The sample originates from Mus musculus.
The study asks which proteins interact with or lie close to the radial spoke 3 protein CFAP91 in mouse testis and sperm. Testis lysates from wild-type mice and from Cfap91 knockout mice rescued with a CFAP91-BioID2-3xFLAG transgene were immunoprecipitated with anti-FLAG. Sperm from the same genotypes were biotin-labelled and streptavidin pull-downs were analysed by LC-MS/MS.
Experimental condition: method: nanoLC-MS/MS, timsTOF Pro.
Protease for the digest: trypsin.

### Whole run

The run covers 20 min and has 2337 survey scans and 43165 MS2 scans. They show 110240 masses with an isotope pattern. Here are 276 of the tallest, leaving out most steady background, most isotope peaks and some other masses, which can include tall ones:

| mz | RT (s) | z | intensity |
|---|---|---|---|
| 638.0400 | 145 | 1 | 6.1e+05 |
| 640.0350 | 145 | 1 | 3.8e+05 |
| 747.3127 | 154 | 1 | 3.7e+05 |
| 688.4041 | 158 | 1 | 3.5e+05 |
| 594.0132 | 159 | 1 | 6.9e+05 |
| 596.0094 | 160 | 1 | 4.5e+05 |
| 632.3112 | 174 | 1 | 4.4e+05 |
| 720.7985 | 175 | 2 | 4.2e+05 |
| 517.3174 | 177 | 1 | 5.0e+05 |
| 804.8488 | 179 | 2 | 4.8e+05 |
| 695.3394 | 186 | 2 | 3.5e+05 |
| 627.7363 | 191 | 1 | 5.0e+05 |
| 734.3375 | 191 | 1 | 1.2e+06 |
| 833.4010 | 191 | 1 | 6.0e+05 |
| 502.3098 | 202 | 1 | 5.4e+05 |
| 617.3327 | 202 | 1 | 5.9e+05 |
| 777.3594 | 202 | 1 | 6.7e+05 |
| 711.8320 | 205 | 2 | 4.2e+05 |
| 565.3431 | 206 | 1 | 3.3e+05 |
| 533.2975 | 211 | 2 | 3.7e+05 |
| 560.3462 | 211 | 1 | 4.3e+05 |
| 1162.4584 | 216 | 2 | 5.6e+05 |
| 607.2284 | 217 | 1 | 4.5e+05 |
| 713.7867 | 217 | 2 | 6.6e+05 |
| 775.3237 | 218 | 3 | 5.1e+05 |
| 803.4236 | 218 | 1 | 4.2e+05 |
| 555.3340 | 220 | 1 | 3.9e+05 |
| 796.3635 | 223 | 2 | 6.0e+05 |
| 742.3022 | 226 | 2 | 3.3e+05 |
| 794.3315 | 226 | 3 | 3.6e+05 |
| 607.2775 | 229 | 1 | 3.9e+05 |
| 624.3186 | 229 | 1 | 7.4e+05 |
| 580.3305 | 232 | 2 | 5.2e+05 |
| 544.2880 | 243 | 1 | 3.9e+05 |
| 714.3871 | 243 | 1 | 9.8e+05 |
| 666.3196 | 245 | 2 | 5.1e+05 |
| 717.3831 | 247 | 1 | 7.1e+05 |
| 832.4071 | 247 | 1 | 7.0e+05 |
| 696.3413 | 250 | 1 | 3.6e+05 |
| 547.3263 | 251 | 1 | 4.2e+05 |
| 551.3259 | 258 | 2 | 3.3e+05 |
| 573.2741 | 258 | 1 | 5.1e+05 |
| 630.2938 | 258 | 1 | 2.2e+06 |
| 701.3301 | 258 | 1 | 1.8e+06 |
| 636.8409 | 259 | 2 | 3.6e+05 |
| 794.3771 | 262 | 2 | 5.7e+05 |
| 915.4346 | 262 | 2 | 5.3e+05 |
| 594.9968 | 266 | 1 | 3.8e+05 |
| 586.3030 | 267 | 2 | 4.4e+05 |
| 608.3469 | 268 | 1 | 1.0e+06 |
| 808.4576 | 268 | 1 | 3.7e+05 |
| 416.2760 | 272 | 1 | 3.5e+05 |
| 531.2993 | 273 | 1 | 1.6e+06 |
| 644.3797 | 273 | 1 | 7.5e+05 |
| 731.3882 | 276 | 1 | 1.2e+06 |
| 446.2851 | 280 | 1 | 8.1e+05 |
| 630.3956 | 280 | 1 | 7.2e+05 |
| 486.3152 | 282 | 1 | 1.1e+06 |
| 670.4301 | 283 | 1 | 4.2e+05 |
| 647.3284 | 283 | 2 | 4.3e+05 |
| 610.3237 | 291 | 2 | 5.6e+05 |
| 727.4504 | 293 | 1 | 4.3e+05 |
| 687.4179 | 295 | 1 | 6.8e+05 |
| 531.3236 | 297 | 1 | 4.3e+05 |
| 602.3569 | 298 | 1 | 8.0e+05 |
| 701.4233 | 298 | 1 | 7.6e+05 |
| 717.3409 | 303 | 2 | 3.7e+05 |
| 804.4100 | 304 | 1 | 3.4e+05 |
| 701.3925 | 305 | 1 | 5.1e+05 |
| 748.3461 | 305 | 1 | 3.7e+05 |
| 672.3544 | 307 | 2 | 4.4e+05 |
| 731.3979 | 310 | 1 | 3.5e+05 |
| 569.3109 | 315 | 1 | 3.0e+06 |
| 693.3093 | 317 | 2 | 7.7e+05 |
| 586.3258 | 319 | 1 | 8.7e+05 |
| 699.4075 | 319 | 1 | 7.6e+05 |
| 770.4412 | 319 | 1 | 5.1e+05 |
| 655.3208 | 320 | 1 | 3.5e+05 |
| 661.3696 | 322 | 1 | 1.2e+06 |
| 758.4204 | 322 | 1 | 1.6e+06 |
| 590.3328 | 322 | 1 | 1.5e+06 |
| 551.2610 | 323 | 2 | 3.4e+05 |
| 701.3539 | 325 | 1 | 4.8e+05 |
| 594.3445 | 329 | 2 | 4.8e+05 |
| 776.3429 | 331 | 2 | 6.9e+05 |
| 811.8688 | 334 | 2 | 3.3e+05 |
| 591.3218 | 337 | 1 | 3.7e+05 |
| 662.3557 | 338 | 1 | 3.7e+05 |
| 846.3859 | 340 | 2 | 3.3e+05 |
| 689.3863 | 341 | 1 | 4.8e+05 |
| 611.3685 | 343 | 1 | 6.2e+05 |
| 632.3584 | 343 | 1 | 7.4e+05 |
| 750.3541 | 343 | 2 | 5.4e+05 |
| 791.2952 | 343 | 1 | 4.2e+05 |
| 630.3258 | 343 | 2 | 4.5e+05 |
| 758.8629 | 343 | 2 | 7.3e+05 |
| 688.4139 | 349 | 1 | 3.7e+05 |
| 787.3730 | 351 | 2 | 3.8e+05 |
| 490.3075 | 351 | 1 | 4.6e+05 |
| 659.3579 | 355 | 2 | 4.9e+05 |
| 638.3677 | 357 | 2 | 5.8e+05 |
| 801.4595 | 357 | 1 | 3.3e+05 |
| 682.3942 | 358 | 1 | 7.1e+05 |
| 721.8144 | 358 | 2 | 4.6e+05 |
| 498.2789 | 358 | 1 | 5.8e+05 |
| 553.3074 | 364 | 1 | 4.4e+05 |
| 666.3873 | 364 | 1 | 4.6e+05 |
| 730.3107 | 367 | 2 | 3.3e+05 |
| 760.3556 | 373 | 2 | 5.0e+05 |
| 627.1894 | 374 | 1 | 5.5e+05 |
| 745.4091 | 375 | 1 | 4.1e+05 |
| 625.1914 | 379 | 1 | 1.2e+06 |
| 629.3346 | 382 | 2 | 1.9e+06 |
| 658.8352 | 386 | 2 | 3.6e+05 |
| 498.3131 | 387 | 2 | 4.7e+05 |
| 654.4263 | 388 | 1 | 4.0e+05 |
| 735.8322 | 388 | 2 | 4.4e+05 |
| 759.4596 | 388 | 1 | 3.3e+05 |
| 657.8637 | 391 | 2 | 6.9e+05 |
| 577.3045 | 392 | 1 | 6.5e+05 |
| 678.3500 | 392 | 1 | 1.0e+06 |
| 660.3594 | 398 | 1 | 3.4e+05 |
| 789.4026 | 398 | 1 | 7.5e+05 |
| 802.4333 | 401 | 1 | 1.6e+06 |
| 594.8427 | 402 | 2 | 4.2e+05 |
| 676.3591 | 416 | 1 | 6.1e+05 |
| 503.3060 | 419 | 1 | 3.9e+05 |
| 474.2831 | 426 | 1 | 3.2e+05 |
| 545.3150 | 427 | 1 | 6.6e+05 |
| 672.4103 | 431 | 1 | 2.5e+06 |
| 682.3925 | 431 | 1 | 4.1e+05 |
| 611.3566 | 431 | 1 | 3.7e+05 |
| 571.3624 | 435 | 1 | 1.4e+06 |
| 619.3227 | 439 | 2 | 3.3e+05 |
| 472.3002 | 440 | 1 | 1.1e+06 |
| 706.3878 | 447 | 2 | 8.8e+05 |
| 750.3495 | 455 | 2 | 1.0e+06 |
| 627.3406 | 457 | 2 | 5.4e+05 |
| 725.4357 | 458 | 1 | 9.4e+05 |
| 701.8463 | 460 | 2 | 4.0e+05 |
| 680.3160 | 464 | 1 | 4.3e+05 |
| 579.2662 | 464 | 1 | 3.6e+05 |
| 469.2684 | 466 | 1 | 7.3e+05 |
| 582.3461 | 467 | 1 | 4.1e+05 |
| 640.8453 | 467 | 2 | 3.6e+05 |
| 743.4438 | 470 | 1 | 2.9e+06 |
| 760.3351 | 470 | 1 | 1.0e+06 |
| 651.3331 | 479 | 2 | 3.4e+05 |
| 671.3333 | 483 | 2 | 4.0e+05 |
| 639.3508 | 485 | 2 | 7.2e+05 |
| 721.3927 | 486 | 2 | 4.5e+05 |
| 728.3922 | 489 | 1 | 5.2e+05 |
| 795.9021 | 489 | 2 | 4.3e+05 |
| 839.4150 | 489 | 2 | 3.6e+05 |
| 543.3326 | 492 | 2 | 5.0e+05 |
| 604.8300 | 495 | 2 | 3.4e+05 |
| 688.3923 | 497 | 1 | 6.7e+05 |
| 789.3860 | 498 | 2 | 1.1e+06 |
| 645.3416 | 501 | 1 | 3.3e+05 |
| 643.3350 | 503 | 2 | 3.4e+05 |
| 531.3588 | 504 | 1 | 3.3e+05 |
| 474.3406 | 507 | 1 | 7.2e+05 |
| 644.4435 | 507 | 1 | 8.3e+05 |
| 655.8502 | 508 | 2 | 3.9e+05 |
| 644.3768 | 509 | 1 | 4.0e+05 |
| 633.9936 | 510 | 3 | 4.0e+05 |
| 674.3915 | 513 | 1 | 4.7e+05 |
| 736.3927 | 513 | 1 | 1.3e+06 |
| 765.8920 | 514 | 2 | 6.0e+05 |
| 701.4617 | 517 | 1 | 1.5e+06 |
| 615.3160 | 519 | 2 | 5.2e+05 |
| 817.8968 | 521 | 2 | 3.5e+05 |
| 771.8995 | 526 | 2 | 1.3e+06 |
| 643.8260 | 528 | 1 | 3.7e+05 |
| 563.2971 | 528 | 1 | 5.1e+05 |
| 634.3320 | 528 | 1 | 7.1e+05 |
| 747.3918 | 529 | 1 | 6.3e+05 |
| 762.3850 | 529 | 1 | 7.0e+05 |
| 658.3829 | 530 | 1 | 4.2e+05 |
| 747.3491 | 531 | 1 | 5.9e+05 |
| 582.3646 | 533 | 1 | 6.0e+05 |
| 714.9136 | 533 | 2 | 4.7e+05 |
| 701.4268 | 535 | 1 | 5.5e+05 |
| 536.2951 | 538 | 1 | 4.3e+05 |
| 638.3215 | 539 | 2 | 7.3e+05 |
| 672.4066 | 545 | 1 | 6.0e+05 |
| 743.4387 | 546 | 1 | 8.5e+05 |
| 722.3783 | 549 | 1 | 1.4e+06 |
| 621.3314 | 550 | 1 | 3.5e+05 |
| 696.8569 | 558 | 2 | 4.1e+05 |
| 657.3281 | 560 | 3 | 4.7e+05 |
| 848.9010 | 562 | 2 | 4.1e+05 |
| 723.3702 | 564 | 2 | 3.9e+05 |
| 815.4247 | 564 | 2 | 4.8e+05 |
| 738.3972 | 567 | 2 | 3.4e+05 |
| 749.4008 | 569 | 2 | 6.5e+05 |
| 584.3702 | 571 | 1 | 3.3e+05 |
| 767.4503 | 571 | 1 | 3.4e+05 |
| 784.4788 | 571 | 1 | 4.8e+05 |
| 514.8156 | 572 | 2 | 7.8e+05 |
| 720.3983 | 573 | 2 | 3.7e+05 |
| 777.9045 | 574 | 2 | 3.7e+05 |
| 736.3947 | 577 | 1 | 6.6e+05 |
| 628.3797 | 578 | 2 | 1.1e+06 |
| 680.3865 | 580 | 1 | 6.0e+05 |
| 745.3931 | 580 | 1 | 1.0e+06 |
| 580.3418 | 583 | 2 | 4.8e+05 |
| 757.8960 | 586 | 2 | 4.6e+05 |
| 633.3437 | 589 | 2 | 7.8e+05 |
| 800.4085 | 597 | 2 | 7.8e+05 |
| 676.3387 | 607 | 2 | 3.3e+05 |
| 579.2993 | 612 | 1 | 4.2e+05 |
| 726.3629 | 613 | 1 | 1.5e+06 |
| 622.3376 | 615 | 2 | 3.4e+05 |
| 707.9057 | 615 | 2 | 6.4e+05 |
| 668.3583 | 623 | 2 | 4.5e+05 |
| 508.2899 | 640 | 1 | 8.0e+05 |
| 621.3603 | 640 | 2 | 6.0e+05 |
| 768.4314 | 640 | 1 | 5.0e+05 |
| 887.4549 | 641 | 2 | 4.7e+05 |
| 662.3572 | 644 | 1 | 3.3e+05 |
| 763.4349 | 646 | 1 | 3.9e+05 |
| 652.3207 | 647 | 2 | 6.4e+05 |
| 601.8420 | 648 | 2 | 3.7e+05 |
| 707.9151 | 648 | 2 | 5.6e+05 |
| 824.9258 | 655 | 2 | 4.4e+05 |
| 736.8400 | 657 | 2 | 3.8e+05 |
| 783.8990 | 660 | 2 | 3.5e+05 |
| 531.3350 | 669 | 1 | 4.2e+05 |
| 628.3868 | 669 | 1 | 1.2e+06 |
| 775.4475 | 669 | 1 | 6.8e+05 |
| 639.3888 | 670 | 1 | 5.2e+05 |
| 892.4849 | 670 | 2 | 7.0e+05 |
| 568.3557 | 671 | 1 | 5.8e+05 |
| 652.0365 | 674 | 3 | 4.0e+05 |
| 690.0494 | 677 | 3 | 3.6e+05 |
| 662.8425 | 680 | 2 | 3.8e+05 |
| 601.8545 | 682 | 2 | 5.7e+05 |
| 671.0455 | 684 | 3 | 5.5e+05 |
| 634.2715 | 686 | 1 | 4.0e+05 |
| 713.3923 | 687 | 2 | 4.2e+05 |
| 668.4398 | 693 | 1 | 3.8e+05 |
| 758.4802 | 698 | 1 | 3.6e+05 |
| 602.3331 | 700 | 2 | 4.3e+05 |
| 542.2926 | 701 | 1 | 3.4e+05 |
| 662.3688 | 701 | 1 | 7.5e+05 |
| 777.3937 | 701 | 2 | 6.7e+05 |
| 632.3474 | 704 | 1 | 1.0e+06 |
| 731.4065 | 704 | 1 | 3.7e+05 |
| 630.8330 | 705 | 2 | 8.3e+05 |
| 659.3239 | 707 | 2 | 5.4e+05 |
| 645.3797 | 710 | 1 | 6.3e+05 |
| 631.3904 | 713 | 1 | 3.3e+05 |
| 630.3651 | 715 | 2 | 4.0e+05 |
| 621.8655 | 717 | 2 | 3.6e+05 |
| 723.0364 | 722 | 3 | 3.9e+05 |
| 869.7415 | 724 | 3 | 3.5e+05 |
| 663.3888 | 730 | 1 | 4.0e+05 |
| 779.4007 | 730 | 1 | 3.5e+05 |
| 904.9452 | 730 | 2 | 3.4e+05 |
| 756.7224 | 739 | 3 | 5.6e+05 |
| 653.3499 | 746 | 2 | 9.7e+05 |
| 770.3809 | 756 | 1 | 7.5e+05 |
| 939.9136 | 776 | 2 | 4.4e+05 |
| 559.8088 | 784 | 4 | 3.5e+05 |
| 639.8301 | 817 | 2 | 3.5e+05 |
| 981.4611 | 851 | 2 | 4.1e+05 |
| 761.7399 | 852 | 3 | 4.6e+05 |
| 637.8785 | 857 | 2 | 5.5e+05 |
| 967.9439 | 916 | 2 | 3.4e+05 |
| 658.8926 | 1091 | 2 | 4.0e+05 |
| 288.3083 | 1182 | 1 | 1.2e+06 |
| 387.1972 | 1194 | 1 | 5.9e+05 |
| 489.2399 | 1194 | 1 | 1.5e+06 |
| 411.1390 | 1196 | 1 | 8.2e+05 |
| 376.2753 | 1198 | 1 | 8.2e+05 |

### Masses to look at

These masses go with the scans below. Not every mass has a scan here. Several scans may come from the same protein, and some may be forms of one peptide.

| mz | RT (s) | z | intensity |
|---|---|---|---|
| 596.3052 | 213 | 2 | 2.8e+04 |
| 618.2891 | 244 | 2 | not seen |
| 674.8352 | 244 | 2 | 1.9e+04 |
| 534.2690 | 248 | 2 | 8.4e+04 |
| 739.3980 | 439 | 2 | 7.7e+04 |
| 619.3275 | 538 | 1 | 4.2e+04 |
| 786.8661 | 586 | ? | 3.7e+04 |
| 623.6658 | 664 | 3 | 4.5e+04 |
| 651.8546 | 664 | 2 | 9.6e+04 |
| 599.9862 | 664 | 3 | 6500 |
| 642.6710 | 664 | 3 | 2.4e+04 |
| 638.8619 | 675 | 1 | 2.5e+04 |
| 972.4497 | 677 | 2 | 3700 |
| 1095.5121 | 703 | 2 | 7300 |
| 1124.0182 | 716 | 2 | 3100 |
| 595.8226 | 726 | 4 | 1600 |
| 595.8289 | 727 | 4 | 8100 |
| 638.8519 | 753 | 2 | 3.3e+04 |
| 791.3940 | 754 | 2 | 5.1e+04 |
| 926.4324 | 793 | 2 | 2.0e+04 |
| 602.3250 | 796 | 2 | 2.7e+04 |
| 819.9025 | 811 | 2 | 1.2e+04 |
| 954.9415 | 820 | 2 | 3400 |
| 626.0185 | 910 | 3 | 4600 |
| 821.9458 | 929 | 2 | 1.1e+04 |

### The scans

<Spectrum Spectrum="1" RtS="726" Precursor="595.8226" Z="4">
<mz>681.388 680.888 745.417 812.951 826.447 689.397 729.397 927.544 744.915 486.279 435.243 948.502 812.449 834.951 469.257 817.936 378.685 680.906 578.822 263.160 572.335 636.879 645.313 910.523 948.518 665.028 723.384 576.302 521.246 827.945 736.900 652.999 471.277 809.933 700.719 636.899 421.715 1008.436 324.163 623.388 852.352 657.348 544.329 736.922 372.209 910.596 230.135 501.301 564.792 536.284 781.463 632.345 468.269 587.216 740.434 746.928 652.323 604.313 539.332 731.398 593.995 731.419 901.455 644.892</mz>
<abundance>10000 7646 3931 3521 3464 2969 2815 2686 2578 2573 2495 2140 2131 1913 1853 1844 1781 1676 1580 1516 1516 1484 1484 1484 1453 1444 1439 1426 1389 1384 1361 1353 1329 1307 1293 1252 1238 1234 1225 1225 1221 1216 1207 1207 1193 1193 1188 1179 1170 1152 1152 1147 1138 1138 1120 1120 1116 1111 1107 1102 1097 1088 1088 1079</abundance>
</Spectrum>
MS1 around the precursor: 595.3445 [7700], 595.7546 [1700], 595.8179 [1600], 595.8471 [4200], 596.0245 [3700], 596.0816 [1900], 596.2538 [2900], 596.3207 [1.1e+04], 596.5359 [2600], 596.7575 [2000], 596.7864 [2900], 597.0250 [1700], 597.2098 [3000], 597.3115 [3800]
Peptide call: FFRIPFIRPADQYKDPQNK
ID confidence: probable, 90%
Source protein: Unconventional myosin-VI (Myo6, Q64331)
Fragment matches: 539.332 b8++, 593.995 b14+++, 632.345 b15+++, 652.323 y11++, 680.888 b11++, 681.388 b11++ isotope, 729.397 y6, 744.915 b12++, 745.417 b12++ isotope, 817.936 b13-NH3++, 826.447 b13++

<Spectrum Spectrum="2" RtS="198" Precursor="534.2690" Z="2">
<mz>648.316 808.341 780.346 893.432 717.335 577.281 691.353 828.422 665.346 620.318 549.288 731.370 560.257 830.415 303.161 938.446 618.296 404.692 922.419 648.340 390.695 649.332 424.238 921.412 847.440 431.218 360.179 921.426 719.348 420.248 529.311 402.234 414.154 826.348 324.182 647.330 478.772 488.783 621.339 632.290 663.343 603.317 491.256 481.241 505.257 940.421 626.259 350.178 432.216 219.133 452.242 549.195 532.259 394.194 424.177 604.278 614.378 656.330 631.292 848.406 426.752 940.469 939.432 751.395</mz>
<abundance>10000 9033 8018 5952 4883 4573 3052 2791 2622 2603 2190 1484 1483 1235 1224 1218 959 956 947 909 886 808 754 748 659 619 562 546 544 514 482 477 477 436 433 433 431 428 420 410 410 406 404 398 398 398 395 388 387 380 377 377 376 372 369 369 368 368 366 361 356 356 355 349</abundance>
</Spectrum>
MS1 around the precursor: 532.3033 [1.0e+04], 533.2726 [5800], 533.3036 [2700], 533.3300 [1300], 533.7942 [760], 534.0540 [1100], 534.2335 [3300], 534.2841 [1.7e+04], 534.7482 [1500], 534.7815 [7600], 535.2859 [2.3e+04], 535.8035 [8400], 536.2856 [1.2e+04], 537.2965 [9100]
Peptide call: (cam)-YRAEAC(cam)IK
ID confidence: probable, 85%
Alternatives: something unlisted (unlikely, 15%)
Source protein: Unconventional myosin-VI (Myo6, Q64331)
Fragment matches: 491.256 y4, 560.257 b4-NH3, 577.281 b4, 620.318 y5, 631.292 b5-NH3, 648.316 b5, 691.353 y6, 780.346 a6, 808.341 b6, 830.415 y7-NH3, 847.440 y7, 893.432 a7, 921.426 b7

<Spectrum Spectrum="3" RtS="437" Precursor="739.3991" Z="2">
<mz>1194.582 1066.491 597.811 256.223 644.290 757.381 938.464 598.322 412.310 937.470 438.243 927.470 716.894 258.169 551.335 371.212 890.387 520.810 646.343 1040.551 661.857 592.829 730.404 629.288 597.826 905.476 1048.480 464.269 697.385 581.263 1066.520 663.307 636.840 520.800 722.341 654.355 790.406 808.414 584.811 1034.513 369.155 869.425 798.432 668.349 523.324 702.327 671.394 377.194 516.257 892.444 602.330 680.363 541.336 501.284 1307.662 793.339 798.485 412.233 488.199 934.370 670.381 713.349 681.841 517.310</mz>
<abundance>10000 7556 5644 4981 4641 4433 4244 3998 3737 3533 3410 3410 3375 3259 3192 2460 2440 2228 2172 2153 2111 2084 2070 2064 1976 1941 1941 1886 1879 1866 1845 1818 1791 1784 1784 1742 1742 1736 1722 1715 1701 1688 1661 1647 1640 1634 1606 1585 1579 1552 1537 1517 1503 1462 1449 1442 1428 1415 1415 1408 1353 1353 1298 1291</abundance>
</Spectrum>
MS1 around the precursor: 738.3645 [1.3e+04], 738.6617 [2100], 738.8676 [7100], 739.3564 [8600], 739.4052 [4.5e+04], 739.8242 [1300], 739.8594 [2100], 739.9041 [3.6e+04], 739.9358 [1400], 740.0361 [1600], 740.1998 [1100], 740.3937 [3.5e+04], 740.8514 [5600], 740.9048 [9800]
Peptide call: (cam)-ILKEEQELYQK
ID confidence: probable, 85%
Alternatives: something unlisted (unlikely, 15%)
Source protein: Unconventional myosin-VI (Myo6, Q64331)
Fragment matches: 438.243 y3, 523.324 b4-H2O, 541.336 b4, 597.811 y9++, 654.355 y10++, 670.381 b5, 680.363 y5, 730.404 p-H2O++, 790.406 y6-H2O, 798.432 b6, 808.414 y6, 927.470 b7, 937.470 y7, 1040.551 b8, 1048.480 y8-H2O, 1066.491 y8, 1194.582 y9, 1307.662 y10

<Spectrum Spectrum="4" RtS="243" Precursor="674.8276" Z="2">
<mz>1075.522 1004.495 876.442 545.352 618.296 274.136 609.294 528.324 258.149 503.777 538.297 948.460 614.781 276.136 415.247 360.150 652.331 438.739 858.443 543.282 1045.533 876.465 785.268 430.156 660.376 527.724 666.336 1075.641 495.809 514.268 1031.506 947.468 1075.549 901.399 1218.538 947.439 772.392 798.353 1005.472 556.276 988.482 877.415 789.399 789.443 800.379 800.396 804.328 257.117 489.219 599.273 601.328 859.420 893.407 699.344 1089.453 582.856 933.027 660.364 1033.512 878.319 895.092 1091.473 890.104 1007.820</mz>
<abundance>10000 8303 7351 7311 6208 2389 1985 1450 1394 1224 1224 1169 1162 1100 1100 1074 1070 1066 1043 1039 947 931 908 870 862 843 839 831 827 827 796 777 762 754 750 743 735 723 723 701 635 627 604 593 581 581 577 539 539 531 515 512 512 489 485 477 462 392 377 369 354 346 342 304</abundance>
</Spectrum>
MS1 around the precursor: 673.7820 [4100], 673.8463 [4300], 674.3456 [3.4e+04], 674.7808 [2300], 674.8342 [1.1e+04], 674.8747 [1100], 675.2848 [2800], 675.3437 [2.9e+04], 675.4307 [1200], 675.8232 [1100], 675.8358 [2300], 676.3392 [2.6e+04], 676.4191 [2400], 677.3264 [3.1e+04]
Peptide call: LC(cam)AGASEDIREK
ID confidence: confident, 99%
Source protein: Unconventional myosin-VI (Myo6, Q64331)
Fragment matches: 258.149 y2-H2O, 528.324 y4-NH3, 609.294 y11-H2O++, 618.296 y11++, 660.364 y5, 772.392 y6-NH3, 789.399 y6, 804.328 b8, 858.443 y7-H2O, 859.420 y7-NH3, 876.442 y7, 947.468 y8, 1004.495 y9, 1075.549 y10, 1218.538 y11-NH3

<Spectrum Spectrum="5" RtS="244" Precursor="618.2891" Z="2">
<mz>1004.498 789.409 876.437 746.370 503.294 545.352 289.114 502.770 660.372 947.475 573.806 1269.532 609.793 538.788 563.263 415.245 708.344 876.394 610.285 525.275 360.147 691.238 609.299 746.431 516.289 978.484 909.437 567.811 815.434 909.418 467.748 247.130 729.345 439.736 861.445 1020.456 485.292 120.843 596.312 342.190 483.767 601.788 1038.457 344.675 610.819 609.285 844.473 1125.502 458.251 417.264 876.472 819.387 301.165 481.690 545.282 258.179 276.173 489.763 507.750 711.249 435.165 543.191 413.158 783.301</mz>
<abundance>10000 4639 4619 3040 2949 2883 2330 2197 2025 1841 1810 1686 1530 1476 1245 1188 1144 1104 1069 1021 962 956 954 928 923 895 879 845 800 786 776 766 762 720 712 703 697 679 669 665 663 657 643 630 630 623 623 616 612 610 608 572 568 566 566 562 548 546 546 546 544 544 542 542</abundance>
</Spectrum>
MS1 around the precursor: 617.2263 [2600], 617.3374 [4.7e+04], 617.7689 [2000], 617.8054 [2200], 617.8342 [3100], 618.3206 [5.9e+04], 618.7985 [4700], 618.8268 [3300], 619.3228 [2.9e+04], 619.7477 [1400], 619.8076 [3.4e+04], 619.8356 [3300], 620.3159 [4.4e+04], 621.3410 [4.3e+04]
Against scan 4, this peptide measures about 113.08 Da lighter. Shared peaks include that scan's y5, y6, y7, y8 and y9. Moved by the same mass: scan 4's b8 to 691.238 (b7 here).
Peptide call: C(cam)AGASEDIREK
ID confidence: confident, 99%
Source protein: Unconventional myosin-VI (Myo6, Q64331)
Fragment matches: 609.285 p-H2O++, 660.372 y5, 691.238 b7, 789.409 y6, 876.437 y7, 947.475 y8, 1004.498 y9

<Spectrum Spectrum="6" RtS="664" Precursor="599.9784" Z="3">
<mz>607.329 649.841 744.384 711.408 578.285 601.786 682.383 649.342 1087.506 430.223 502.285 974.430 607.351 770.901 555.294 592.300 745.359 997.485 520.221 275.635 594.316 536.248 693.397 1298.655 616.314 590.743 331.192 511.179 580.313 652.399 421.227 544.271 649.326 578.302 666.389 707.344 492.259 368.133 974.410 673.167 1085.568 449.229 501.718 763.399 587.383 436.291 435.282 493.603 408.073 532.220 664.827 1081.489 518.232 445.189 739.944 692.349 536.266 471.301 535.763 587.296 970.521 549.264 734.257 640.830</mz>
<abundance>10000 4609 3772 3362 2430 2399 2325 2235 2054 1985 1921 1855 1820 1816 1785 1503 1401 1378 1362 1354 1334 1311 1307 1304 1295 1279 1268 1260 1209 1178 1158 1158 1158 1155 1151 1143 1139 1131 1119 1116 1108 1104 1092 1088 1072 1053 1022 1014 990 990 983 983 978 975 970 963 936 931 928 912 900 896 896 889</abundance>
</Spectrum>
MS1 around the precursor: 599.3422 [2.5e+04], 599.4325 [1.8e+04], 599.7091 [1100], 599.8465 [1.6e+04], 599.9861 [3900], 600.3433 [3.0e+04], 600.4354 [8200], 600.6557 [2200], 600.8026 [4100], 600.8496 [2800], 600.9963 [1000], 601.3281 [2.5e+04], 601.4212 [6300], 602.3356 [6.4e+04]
Peptide call: GSLKDPLLDDHGDFIR
ID confidence: probable, 90%
Source protein: Unconventional myosin-VI (Myo6, Q64331)
Fragment matches: 435.282 y3, 535.763 y9-NH3++, 536.266 y9-NH3++ isotope, 544.271 y9++, 580.313 b6-H2O, 587.296 b11-H2O++, 592.300 y10-NH3++, 594.316 p-NH3+++, 607.329 y5, 616.314 b12-NH3++, 640.830 y11-NH3++, 649.326 y11++, 693.397 b7-H2O, 711.408 b7, 744.384 y6, 770.901 y13++, 974.430 y8, 1087.506 y9

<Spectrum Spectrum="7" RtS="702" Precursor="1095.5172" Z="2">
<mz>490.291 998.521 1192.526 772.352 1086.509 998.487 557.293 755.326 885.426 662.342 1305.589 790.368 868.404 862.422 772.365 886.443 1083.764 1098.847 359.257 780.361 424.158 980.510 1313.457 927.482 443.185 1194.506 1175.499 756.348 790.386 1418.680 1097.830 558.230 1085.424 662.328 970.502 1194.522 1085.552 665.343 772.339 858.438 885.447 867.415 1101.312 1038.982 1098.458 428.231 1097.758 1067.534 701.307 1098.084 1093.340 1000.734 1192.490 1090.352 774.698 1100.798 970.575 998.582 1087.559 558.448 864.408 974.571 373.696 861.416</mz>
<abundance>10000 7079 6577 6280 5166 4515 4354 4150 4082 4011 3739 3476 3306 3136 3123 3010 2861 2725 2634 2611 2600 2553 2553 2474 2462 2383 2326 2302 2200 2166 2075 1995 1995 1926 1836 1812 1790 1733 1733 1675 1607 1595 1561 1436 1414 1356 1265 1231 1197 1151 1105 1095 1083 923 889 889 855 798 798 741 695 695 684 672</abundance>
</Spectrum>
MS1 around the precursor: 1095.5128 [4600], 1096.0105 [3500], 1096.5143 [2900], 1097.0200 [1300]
Peptide call: IAQNESELISDEAQGDMALR
ID confidence: probable, 90%
Source protein: Unconventional myosin-VI (Myo6, Q64331)
Fragment matches: 443.185 AQNE internal, 662.328 y6, 755.326 b7-NH3, 772.352 b7, 772.365 y7-H2O, 790.386 y7, 861.416 y8, 867.415 b8-H2O, 868.404 b8-NH3, 885.426 b8, 980.510 b9-H2O, 998.521 b9, 1038.982 y19++, 1067.534 b10-H2O, 1085.552 b10, 1086.509 p-H2O++, 1175.499 y11-NH3, 1192.526 y11, 1305.589 y12, 1418.680 y13

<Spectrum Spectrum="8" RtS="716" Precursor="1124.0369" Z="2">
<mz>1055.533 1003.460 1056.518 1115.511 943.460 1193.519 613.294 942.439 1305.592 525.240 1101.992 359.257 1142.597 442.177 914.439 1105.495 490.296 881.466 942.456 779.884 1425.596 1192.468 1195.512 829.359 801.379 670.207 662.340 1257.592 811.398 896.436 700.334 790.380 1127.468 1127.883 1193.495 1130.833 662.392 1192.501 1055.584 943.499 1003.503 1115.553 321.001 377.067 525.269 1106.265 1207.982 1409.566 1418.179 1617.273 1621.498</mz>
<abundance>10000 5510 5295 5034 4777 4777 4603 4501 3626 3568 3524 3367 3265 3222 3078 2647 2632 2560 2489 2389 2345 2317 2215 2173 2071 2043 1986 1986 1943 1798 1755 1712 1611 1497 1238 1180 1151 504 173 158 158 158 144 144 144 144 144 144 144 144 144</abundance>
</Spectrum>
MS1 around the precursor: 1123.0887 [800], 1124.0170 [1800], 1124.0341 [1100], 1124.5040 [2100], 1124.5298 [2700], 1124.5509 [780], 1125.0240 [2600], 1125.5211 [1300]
Against scan 7, this peptide measures about 57.04 Da heavier. The peaks in common include that scan's y6, y7 and y12. Moved by the same mass: scan 7's b8 to 942.456.
Peptide call: (cam)-IAQNESELISDEAQGDMALR
ID confidence: likely, 70%
Alternatives: something unlisted (unlikely, 30%)
Source protein: Unconventional myosin-VI (Myo6, Q64331), if the peptide is right
Fragment matches: 613.294 b5, 662.340 y6, 700.334 b6, 790.380 y7, 801.379 a7, 829.359 b7, 942.456 b8, 1003.460 y18++, 1055.533 b9, 1105.495 y10, 1115.511 p-NH3++, 1257.592 b11, 1305.592 y12

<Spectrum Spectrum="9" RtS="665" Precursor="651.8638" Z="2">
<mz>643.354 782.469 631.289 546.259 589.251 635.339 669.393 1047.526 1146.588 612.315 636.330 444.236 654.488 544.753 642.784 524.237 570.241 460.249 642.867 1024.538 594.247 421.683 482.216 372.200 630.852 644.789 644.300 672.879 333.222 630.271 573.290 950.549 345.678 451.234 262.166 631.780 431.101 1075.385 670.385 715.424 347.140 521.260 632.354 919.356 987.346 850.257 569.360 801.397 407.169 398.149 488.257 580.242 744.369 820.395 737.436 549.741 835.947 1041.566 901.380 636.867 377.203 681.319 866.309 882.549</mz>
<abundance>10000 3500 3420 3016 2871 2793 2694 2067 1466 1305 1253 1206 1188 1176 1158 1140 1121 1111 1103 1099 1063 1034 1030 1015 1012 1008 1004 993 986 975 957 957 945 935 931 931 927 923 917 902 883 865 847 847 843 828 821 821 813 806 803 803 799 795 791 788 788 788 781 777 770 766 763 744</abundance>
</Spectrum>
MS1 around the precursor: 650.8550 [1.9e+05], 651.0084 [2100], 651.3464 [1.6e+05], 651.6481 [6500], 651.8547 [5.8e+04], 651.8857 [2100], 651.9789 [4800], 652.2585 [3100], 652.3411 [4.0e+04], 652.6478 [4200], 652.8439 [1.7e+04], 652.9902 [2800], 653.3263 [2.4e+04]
Peptide call: RVNLWLVC(cam)SR
ID confidence: probable, 95%
Source protein: Unconventional myosin-VI (Myo6, Q64331)
Fragment matches: 347.140 VC(cam)S internal, 521.260 y4, 643.354 p-NH3++, 669.393 b5, 782.469 b6, 1024.538 b8-NH3, 1041.566 b8, 1047.526 y8, 1146.588 y9

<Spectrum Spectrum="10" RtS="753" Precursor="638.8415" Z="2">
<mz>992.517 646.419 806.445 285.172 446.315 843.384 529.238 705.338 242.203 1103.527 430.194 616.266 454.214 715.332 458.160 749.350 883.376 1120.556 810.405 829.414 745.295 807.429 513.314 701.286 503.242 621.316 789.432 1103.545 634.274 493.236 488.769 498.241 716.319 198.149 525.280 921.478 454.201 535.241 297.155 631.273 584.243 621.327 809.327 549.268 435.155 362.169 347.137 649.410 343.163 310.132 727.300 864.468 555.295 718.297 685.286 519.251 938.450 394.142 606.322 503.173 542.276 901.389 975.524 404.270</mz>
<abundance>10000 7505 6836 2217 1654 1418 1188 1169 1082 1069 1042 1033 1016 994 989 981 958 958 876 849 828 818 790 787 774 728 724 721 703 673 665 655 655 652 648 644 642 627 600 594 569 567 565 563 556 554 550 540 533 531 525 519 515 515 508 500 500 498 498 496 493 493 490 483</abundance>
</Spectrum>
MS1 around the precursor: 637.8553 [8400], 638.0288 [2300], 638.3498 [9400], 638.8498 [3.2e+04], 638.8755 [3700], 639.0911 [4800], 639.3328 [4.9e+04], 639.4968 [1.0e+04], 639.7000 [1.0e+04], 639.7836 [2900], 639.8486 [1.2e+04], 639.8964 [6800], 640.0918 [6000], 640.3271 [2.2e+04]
Peptide call: (cam)-VQWC(cam)SLSVIK
ID confidence: possible, 40%
Alternatives: something unlisted (possible, 60%)
Source protein: Unconventional myosin-VI (Myo6, Q64331), if the peptide is right
Fragment matches: 454.214 b3-NH3, 631.273 b4, 646.419 y6, 718.297 b5, 789.432 y7-NH3, 806.445 y7, 901.389 b7-NH3, 992.517 y8, 1103.545 y9-NH3

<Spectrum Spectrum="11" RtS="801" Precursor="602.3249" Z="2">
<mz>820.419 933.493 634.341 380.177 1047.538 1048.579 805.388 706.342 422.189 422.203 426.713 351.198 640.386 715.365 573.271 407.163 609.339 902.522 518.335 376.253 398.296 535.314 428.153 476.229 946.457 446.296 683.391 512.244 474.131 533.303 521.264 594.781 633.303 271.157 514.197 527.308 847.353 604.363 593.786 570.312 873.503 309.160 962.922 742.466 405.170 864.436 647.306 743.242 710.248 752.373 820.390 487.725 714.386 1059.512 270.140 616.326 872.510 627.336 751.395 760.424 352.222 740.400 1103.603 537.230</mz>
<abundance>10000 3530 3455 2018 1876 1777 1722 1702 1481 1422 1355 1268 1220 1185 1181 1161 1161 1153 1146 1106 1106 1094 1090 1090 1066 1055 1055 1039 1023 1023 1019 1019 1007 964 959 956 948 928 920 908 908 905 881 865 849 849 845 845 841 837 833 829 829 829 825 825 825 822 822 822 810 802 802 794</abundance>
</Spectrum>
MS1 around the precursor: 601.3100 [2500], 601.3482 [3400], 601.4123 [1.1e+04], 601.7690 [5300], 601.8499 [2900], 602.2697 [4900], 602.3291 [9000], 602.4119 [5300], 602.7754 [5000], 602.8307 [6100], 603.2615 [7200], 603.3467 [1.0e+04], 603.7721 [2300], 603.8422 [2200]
Relative to scan 9, this peptide measures about 99.08 Da lighter. The peaks in common include scan 9's y4 and y8. Moved by the same mass: scan 9's b5 to 570.312 (b4 here), b6 to 683.391 (b5 here).
Peptide call: (cam)-VNLWLVC(cam)SR
ID confidence: probable, 85%
Alternatives: something unlisted (unlikely, 15%)
Source protein: Unconventional myosin-VI (Myo6, Q64331)
Fragment matches: 309.160 y5-NH3++, 422.189 y3, 521.264 y4, 570.312 b4, 616.326 y5-H2O, 634.341 y5, 683.391 b5, 820.419 y6, 933.493 y7, 1047.538 y8

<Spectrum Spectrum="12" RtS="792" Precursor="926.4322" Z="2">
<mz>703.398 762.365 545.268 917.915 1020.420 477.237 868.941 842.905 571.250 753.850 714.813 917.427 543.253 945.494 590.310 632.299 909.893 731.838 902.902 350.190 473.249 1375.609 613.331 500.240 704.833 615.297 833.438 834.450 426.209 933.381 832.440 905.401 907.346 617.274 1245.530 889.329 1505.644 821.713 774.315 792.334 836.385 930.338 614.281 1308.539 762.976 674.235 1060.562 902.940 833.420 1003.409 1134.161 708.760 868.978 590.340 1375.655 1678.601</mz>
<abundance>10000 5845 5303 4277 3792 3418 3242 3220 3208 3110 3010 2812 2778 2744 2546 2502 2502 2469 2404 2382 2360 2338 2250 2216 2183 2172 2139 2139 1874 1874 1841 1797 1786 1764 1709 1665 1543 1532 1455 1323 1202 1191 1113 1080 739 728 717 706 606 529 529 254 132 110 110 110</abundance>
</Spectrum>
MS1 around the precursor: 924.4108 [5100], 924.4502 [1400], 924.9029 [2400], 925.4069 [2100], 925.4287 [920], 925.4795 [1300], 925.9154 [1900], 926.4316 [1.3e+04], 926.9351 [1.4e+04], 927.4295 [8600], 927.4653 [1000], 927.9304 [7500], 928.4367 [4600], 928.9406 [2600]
Peptide call: DTINTSC(cam)DIELLAAC(cam)R
ID confidence: confident, 99%
Source protein: Unconventional myosin-VI (Myo6, Q64331)
Fragment matches: 426.209 b4-H2O, 477.237 y4, 545.268 b5, 590.310 y5, 614.281 b6-H2O, 632.299 b6, 703.398 y6, 704.833 y12++, 774.315 b7-H2O, 792.334 b7, 832.440 y7, 868.941 y15++, 889.329 b8-H2O, 907.346 b8, 917.427 p-H2O++, 917.915 p-NH3++, 1003.409 b9-NH3, 1020.420 b9, 1060.562 y9, 1245.530 b11-NH3, 1375.655 b12, 1505.644 y13-NH3

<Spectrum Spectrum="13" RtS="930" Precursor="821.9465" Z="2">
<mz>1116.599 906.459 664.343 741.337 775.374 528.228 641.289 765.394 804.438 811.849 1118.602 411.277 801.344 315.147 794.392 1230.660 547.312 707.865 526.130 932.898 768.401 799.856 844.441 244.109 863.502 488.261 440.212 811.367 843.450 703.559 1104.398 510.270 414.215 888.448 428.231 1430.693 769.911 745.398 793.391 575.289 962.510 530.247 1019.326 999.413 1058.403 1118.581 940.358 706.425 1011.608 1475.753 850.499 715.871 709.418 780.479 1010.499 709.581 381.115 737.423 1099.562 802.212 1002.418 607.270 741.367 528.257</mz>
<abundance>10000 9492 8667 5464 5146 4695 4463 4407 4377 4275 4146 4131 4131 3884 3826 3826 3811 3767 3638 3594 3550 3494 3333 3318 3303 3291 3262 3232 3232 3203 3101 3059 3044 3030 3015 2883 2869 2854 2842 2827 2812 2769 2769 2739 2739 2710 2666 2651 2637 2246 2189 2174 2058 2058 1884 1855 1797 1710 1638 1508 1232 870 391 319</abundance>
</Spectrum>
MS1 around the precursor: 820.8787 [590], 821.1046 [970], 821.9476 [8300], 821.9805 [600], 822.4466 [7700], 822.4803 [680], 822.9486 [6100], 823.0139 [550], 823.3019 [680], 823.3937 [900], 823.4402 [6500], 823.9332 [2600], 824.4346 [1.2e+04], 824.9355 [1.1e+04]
Peptide call: IVEANPLLEAFGNAK(cam)
ID confidence: unlikely, 30%
Alternatives: something unlisted (likely, 70%)
Source protein: Unconventional myosin-VI (Myo6, Q64331), if the peptide is right
Fragment matches: 510.270 y9++, 664.343 y6, 709.418 a7, 715.871 y13++, 737.423 b7, 765.394 y14++, 775.374 y7-H2O, 793.391 y7, 850.499 b8, 888.448 y8-H2O, 906.459 y8, 962.510 b9-NH3, 1099.562 y10-NH3, 1116.599 y10, 1230.660 y11

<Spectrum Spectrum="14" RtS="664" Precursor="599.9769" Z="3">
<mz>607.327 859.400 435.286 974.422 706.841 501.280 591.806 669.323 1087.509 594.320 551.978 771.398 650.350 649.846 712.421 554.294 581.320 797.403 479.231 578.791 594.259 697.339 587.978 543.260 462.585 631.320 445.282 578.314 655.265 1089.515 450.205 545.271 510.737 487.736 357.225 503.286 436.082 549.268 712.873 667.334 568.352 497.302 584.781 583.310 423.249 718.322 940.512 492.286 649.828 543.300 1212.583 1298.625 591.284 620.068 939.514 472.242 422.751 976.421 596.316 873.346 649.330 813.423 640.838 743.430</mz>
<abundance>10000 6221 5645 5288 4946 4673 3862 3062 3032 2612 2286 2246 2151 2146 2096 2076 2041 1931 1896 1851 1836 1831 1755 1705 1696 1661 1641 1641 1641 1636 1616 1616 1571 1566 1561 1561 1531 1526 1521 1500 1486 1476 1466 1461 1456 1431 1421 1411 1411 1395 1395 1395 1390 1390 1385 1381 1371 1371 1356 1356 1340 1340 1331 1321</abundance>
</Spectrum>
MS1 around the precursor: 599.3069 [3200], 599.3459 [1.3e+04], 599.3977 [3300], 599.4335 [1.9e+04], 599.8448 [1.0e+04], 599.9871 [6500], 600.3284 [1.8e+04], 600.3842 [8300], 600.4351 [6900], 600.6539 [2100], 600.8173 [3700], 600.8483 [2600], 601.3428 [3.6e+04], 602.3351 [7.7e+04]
The same precursor as scan 6 and at about the same time. The peaks in common include that scan's y5, y8, y9 and y11++.
Peptide call: GSLKDPLLDDHGDFIR
ID confidence: probable, 85%
Alternatives: something unlisted (unlikely, 15%)
Source protein: Unconventional myosin-VI (Myo6, Q64331)
Fragment matches: 591.806 y10-H2O++, 607.327 y5, 649.330 y11++, 649.828 y11++ isotope, 706.841 y12++, 859.400 y7, 939.514 b9, 940.512 b9 isotope, 974.422 y8, 1087.509 y9

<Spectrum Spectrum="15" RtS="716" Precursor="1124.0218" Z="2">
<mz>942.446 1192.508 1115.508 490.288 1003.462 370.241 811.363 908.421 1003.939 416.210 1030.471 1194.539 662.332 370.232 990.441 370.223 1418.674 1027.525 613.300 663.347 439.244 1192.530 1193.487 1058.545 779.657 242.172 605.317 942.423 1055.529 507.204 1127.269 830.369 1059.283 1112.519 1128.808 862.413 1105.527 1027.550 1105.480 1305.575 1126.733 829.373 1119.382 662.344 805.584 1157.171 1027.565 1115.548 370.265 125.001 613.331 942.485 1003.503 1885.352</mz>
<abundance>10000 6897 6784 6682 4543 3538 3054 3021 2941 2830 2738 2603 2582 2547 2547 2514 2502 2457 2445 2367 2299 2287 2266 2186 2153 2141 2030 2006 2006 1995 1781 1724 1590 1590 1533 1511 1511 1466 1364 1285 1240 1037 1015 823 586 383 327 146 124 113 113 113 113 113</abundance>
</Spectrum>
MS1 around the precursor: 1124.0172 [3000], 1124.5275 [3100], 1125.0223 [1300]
Peptide call: (cam)-IAQNESELISDEAQGDMALR
ID confidence: possible, 40%
Alternatives: something unlisted (possible, 60%)
Source protein: Unconventional myosin-VI (Myo6, Q64331), if the peptide is right
Fragment matches: 490.288 y4, 605.317 y5, 613.300 b5, 662.332 y6, 811.363 b7-H2O, 829.373 b7, 942.446 b8, 1003.462 y18++, 1027.550 a9, 1030.471 y19-NH3++, 1055.529 b9, 1105.480 y10, 1115.508 p-NH3++, 1192.530 y11, 1418.674 y13

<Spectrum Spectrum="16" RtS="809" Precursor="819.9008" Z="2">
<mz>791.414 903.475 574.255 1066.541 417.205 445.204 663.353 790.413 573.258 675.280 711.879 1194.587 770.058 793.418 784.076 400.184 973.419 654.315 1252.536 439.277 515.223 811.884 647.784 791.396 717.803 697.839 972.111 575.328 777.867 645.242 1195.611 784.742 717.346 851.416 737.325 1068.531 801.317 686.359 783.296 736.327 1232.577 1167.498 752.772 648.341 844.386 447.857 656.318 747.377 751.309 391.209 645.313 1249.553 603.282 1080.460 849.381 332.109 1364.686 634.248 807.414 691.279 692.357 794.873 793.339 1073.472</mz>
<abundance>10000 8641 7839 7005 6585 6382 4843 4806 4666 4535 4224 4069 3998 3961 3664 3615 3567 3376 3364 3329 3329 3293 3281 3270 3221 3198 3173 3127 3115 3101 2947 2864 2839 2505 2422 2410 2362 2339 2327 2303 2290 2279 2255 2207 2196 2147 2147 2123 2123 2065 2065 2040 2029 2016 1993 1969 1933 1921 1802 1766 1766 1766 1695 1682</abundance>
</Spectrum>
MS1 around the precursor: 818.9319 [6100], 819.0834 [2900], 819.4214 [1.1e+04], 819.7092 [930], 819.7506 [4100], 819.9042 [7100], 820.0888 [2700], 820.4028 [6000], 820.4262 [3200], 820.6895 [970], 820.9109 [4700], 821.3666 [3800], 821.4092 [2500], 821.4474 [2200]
Peptide call: (cam)-C(cam)GGIQYLQSAIESR
ID confidence: unlikely, 30%
Alternatives: something unlisted (likely, 70%)
Source protein: Unconventional myosin-VI (Myo6, Q64331), if the peptide is right
Fragment matches: 645.313 y6-NH3, 790.413 y7, 849.381 b7, 903.475 y8, 1066.541 y9

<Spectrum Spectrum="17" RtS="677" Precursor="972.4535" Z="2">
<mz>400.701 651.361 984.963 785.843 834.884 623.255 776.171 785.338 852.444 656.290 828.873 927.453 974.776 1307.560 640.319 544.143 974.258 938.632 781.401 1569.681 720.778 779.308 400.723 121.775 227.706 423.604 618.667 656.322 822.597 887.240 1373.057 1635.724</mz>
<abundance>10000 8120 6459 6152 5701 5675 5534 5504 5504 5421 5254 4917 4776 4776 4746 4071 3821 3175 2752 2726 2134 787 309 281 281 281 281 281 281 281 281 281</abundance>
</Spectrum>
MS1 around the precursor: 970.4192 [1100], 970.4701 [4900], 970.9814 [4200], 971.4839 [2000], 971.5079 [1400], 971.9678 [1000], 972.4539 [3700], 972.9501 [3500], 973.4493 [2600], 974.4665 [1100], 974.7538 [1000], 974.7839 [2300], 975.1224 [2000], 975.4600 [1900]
Peptide call: no peptide assigned

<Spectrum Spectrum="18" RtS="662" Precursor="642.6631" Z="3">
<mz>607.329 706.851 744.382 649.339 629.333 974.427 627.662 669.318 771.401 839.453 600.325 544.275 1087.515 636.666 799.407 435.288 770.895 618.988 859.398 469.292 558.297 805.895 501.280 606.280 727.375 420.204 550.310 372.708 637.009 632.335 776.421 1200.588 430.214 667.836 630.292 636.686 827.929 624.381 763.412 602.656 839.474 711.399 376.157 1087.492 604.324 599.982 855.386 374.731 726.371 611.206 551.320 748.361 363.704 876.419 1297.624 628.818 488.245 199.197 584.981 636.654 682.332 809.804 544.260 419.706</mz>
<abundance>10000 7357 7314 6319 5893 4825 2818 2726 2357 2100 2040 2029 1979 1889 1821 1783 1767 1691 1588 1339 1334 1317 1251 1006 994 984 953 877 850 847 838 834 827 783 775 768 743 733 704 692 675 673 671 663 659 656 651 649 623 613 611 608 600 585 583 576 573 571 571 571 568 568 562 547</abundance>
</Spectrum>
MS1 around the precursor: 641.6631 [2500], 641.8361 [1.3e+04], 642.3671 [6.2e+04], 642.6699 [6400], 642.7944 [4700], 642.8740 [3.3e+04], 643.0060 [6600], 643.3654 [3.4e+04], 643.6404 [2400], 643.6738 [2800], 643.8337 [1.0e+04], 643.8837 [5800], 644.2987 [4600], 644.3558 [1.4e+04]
Against scan 6, the neutral mass is about 128.05 Da heavier. Shared peaks include scan 6's y5, y6, y8, y9, y9++, y11++ and y13++. Moved by the same mass: scan 6's b7 to 839.453 (b8 here).
Peptide call: (cam)-AGSLKDPLLDDHGDFIR
ID confidence: possible, 50%
Alternatives: AGSLK(cam)DPLLDDHGDFIR (unlikely, 5%); something unlisted (possible, 45%)
Positional isomers that this scan does not fully resolve.
Source protein: Unconventional myosin-VI (Myo6, Q64331), if the peptide is right
Fragment matches under the best match: 430.214 y7++, 544.260 y9++, 607.329 y5, 629.333 b6, 636.654 p-H2O+++, 649.339 y11++, 706.851 y12++, 726.371 b7, 744.382 y6, 770.895 y13++, 771.401 y13++ isotope, 839.453 b8, 859.398 y7, 876.419 b16++, 974.427 y8, 1087.515 y9, 1200.588 y10

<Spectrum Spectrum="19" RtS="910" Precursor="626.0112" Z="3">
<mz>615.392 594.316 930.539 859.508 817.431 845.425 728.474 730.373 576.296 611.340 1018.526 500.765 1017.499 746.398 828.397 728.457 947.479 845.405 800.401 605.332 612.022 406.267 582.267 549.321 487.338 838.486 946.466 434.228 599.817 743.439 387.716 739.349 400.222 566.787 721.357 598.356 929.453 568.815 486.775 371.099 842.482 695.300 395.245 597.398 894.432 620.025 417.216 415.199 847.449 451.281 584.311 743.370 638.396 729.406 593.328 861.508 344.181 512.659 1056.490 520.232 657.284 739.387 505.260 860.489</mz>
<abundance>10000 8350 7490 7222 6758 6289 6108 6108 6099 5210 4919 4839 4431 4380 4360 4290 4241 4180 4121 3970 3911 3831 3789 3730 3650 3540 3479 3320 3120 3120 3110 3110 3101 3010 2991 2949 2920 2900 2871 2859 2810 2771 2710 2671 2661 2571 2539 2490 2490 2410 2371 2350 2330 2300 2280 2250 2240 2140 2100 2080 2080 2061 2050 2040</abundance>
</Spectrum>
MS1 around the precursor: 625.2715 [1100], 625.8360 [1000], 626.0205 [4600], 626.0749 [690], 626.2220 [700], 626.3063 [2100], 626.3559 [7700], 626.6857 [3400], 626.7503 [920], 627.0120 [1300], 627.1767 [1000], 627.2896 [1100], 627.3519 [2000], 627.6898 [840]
Peptide call: none found

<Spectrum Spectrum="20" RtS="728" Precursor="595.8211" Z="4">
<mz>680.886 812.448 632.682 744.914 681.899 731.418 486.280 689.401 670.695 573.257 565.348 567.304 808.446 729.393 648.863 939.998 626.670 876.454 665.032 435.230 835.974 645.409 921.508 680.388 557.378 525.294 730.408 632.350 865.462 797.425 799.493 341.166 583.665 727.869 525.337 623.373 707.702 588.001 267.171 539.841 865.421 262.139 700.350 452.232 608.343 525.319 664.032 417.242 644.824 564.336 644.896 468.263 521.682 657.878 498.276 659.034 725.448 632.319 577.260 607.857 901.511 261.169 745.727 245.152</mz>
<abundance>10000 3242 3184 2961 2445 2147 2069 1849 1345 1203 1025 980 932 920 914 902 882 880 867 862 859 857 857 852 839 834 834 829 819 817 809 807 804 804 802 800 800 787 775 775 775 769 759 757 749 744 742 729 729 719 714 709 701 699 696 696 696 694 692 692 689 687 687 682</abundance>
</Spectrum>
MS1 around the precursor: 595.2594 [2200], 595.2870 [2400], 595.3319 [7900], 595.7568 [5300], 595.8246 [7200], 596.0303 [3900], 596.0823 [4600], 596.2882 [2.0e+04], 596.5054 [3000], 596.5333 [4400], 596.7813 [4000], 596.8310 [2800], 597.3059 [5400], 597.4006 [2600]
The same precursor as scan 1 and at about the same time. Recurring here: scan 1's b11++, b12++, b15+++ and y6.
Peptide call: FFRIPFIRPADQYKDPQNK
ID confidence: probable, 90%
Source protein: Unconventional myosin-VI (Myo6, Q64331)
Fragment matches: 468.263 y4-H2O, 564.336 b4, 623.373 b10++, 632.350 b15+++, 680.886 b11++, 729.393 y6, 744.914 b12++, 808.446 b6

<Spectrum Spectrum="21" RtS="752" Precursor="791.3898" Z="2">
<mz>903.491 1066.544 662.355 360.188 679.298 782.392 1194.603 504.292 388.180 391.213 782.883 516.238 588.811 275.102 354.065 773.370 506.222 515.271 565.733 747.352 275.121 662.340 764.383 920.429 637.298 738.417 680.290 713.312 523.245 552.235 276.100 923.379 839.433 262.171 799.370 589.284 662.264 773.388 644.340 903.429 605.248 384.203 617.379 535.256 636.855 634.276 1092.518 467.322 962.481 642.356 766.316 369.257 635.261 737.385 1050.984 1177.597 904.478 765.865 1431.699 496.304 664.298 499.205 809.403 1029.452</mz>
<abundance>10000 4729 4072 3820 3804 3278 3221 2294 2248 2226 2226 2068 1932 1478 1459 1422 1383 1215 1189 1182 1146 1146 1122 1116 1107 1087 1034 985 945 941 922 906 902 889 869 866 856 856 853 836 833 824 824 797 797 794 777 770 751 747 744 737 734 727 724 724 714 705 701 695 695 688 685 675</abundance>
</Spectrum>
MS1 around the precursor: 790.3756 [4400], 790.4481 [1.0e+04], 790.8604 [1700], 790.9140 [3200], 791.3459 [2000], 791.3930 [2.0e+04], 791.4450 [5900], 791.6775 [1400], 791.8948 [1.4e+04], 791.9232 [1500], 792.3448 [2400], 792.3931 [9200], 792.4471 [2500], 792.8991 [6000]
Peptide call: C(cam)GGIQYLQSAIESR
ID confidence: probable, 90%
Source protein: Unconventional myosin-VI (Myo6, Q64331)
Fragment matches: 499.205 b5-NH3, 588.811 y10-H2O++, 644.340 y6-H2O, 662.264 b6-NH3, 662.340 y6, 679.298 b6, 773.370 y7-NH3, 782.392 p-H2O++, 782.883 p-NH3++, 903.491 y8, 920.429 b8, 1066.544 y9, 1177.597 y10-NH3, 1194.603 y10

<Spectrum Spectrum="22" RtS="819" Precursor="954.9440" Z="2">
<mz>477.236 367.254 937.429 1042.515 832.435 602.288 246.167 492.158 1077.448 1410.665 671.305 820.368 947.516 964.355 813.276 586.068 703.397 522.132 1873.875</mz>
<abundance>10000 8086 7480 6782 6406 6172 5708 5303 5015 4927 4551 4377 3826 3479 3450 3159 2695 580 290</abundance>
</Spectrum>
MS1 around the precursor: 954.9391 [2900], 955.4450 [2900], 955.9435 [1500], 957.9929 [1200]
Peptide call: (cam)-DTINTSC(cam)DIELLAAC(cam)R
ID confidence: unlikely, 30%
Alternatives: something unlisted (likely, 70%)
Source protein: Unconventional myosin-VI (Myo6, Q64331), if the peptide is right
Fragment matches: 602.288 b5, 671.305 b6-H2O, 703.397 y6, 832.435 y7, 964.355 b8, 1042.515 y9-H2O, 1077.448 b9

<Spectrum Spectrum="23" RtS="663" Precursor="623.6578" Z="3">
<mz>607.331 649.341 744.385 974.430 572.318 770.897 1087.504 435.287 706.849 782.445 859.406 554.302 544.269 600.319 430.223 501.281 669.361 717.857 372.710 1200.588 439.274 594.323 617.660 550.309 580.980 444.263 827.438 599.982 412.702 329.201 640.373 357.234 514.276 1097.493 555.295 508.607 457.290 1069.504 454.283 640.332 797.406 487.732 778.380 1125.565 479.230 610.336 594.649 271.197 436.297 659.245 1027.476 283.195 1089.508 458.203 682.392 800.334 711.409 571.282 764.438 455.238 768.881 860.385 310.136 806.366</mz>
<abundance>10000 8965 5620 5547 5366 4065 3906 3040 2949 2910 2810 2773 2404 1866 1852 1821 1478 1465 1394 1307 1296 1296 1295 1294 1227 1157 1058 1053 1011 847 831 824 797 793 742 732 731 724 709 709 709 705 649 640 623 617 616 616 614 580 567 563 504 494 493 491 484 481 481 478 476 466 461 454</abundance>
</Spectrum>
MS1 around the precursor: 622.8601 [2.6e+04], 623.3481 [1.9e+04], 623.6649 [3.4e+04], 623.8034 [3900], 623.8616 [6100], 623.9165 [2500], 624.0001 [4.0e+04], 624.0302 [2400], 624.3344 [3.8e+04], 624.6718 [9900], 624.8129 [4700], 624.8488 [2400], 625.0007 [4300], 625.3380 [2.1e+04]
Against scan 6, this peptide measures about 71.04 Da heavier. The two peak together, so the shorter may have broken off the longer in the ion source. Shared peaks include scan 6's y5, y6, y8, y9, y9++, y11++ and y13++. Shifted by that mass: scan 6's b7 to 782.445 (b8 here).
Peptide call: AGSLKDPLLDDHGDFIR
ID confidence: confident, 99%
Source protein: Unconventional myosin-VI (Myo6, Q64331)
Fragment matches: 439.274 b5-H2O, 487.732 y8++, 544.269 y9++, 550.309 y4, 554.302 b6-H2O, 572.318 b6, 599.982 y16+++, 600.319 y16+++ isotope, 607.331 y5, 617.660 p-H2O+++, 640.332 y11-H2O++, 649.341 y11++, 669.361 b7, 706.849 y12++, 717.857 b14++, 744.385 y6, 764.438 b8-H2O, 770.897 y13++, 782.445 b8, 827.438 y14++, 859.406 y7, 974.430 y8, 1069.504 y9-H2O, 1087.504 y9, 1125.565 b11, 1200.588 y10

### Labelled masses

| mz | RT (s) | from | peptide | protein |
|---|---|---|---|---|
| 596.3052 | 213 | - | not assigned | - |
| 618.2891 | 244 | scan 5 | C(cam)AGASEDIREK | Myo6 |
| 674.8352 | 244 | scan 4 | LC(cam)AGASEDIREK | Myo6 |
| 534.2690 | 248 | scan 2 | (cam)-YRAEAC(cam)IK | Myo6 |
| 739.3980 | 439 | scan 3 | (cam)-ILKEEQELYQK | Myo6 |
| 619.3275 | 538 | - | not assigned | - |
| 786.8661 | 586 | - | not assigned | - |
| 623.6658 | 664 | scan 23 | AGSLKDPLLDDHGDFIR | Myo6 |
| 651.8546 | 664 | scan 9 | RVNLWLVC(cam)SR | Myo6 |
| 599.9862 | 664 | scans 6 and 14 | GSLKDPLLDDHGDFIR | Myo6 |
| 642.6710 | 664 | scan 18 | (cam)-AGSLKDPLLDDHGDFIR (uncertain) | Myo6, if the peptide is right |
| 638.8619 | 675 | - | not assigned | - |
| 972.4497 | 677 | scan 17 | not assigned | - |
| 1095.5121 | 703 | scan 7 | IAQNESELISDEAQGDMALR | Myo6 |
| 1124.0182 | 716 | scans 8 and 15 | (cam)-IAQNESELISDEAQGDMALR (uncertain) | Myo6, if the peptide is right |
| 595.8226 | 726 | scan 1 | FFRIPFIRPADQYKDPQNK | Myo6 |
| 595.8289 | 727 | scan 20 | FFRIPFIRPADQYKDPQNK | Myo6 |
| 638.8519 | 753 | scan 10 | (cam)-VQWC(cam)SLSVIK (only a guess) | Myo6, if the peptide is right |
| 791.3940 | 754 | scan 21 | C(cam)GGIQYLQSAIESR | Myo6 |
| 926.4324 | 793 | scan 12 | DTINTSC(cam)DIELLAAC(cam)R | Myo6 |
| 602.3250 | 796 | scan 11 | (cam)-VNLWLVC(cam)SR | Myo6 |
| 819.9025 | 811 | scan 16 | (cam)-C(cam)GGIQYLQSAIESR (only a guess) | Myo6, if the peptide is right |
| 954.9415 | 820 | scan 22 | (cam)-DTINTSC(cam)DIELLAAC(cam)R (only a guess) | Myo6, if the peptide is right |
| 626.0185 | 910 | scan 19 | not assigned | - |
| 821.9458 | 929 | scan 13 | IVEANPLLEAFGNAK(cam) (only a guess) | Myo6, if the peptide is right |

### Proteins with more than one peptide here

- Scans 1, 2, 3, 4, 5, 6, 7, 9, 11, 12, 14, 20, 21 and 23: 12 peptides of Unconventional myosin-VI (Myo6, Q64331). These scans cover residues 251-262, 303-319, 488-498, 783-792, 812-819, 1016-1035, 1064-1079, 1147-1165 and 1233-1246 of its 1262 residues. Scans 8, 10, 13, 15, 16, 18 and 22 may belong here too.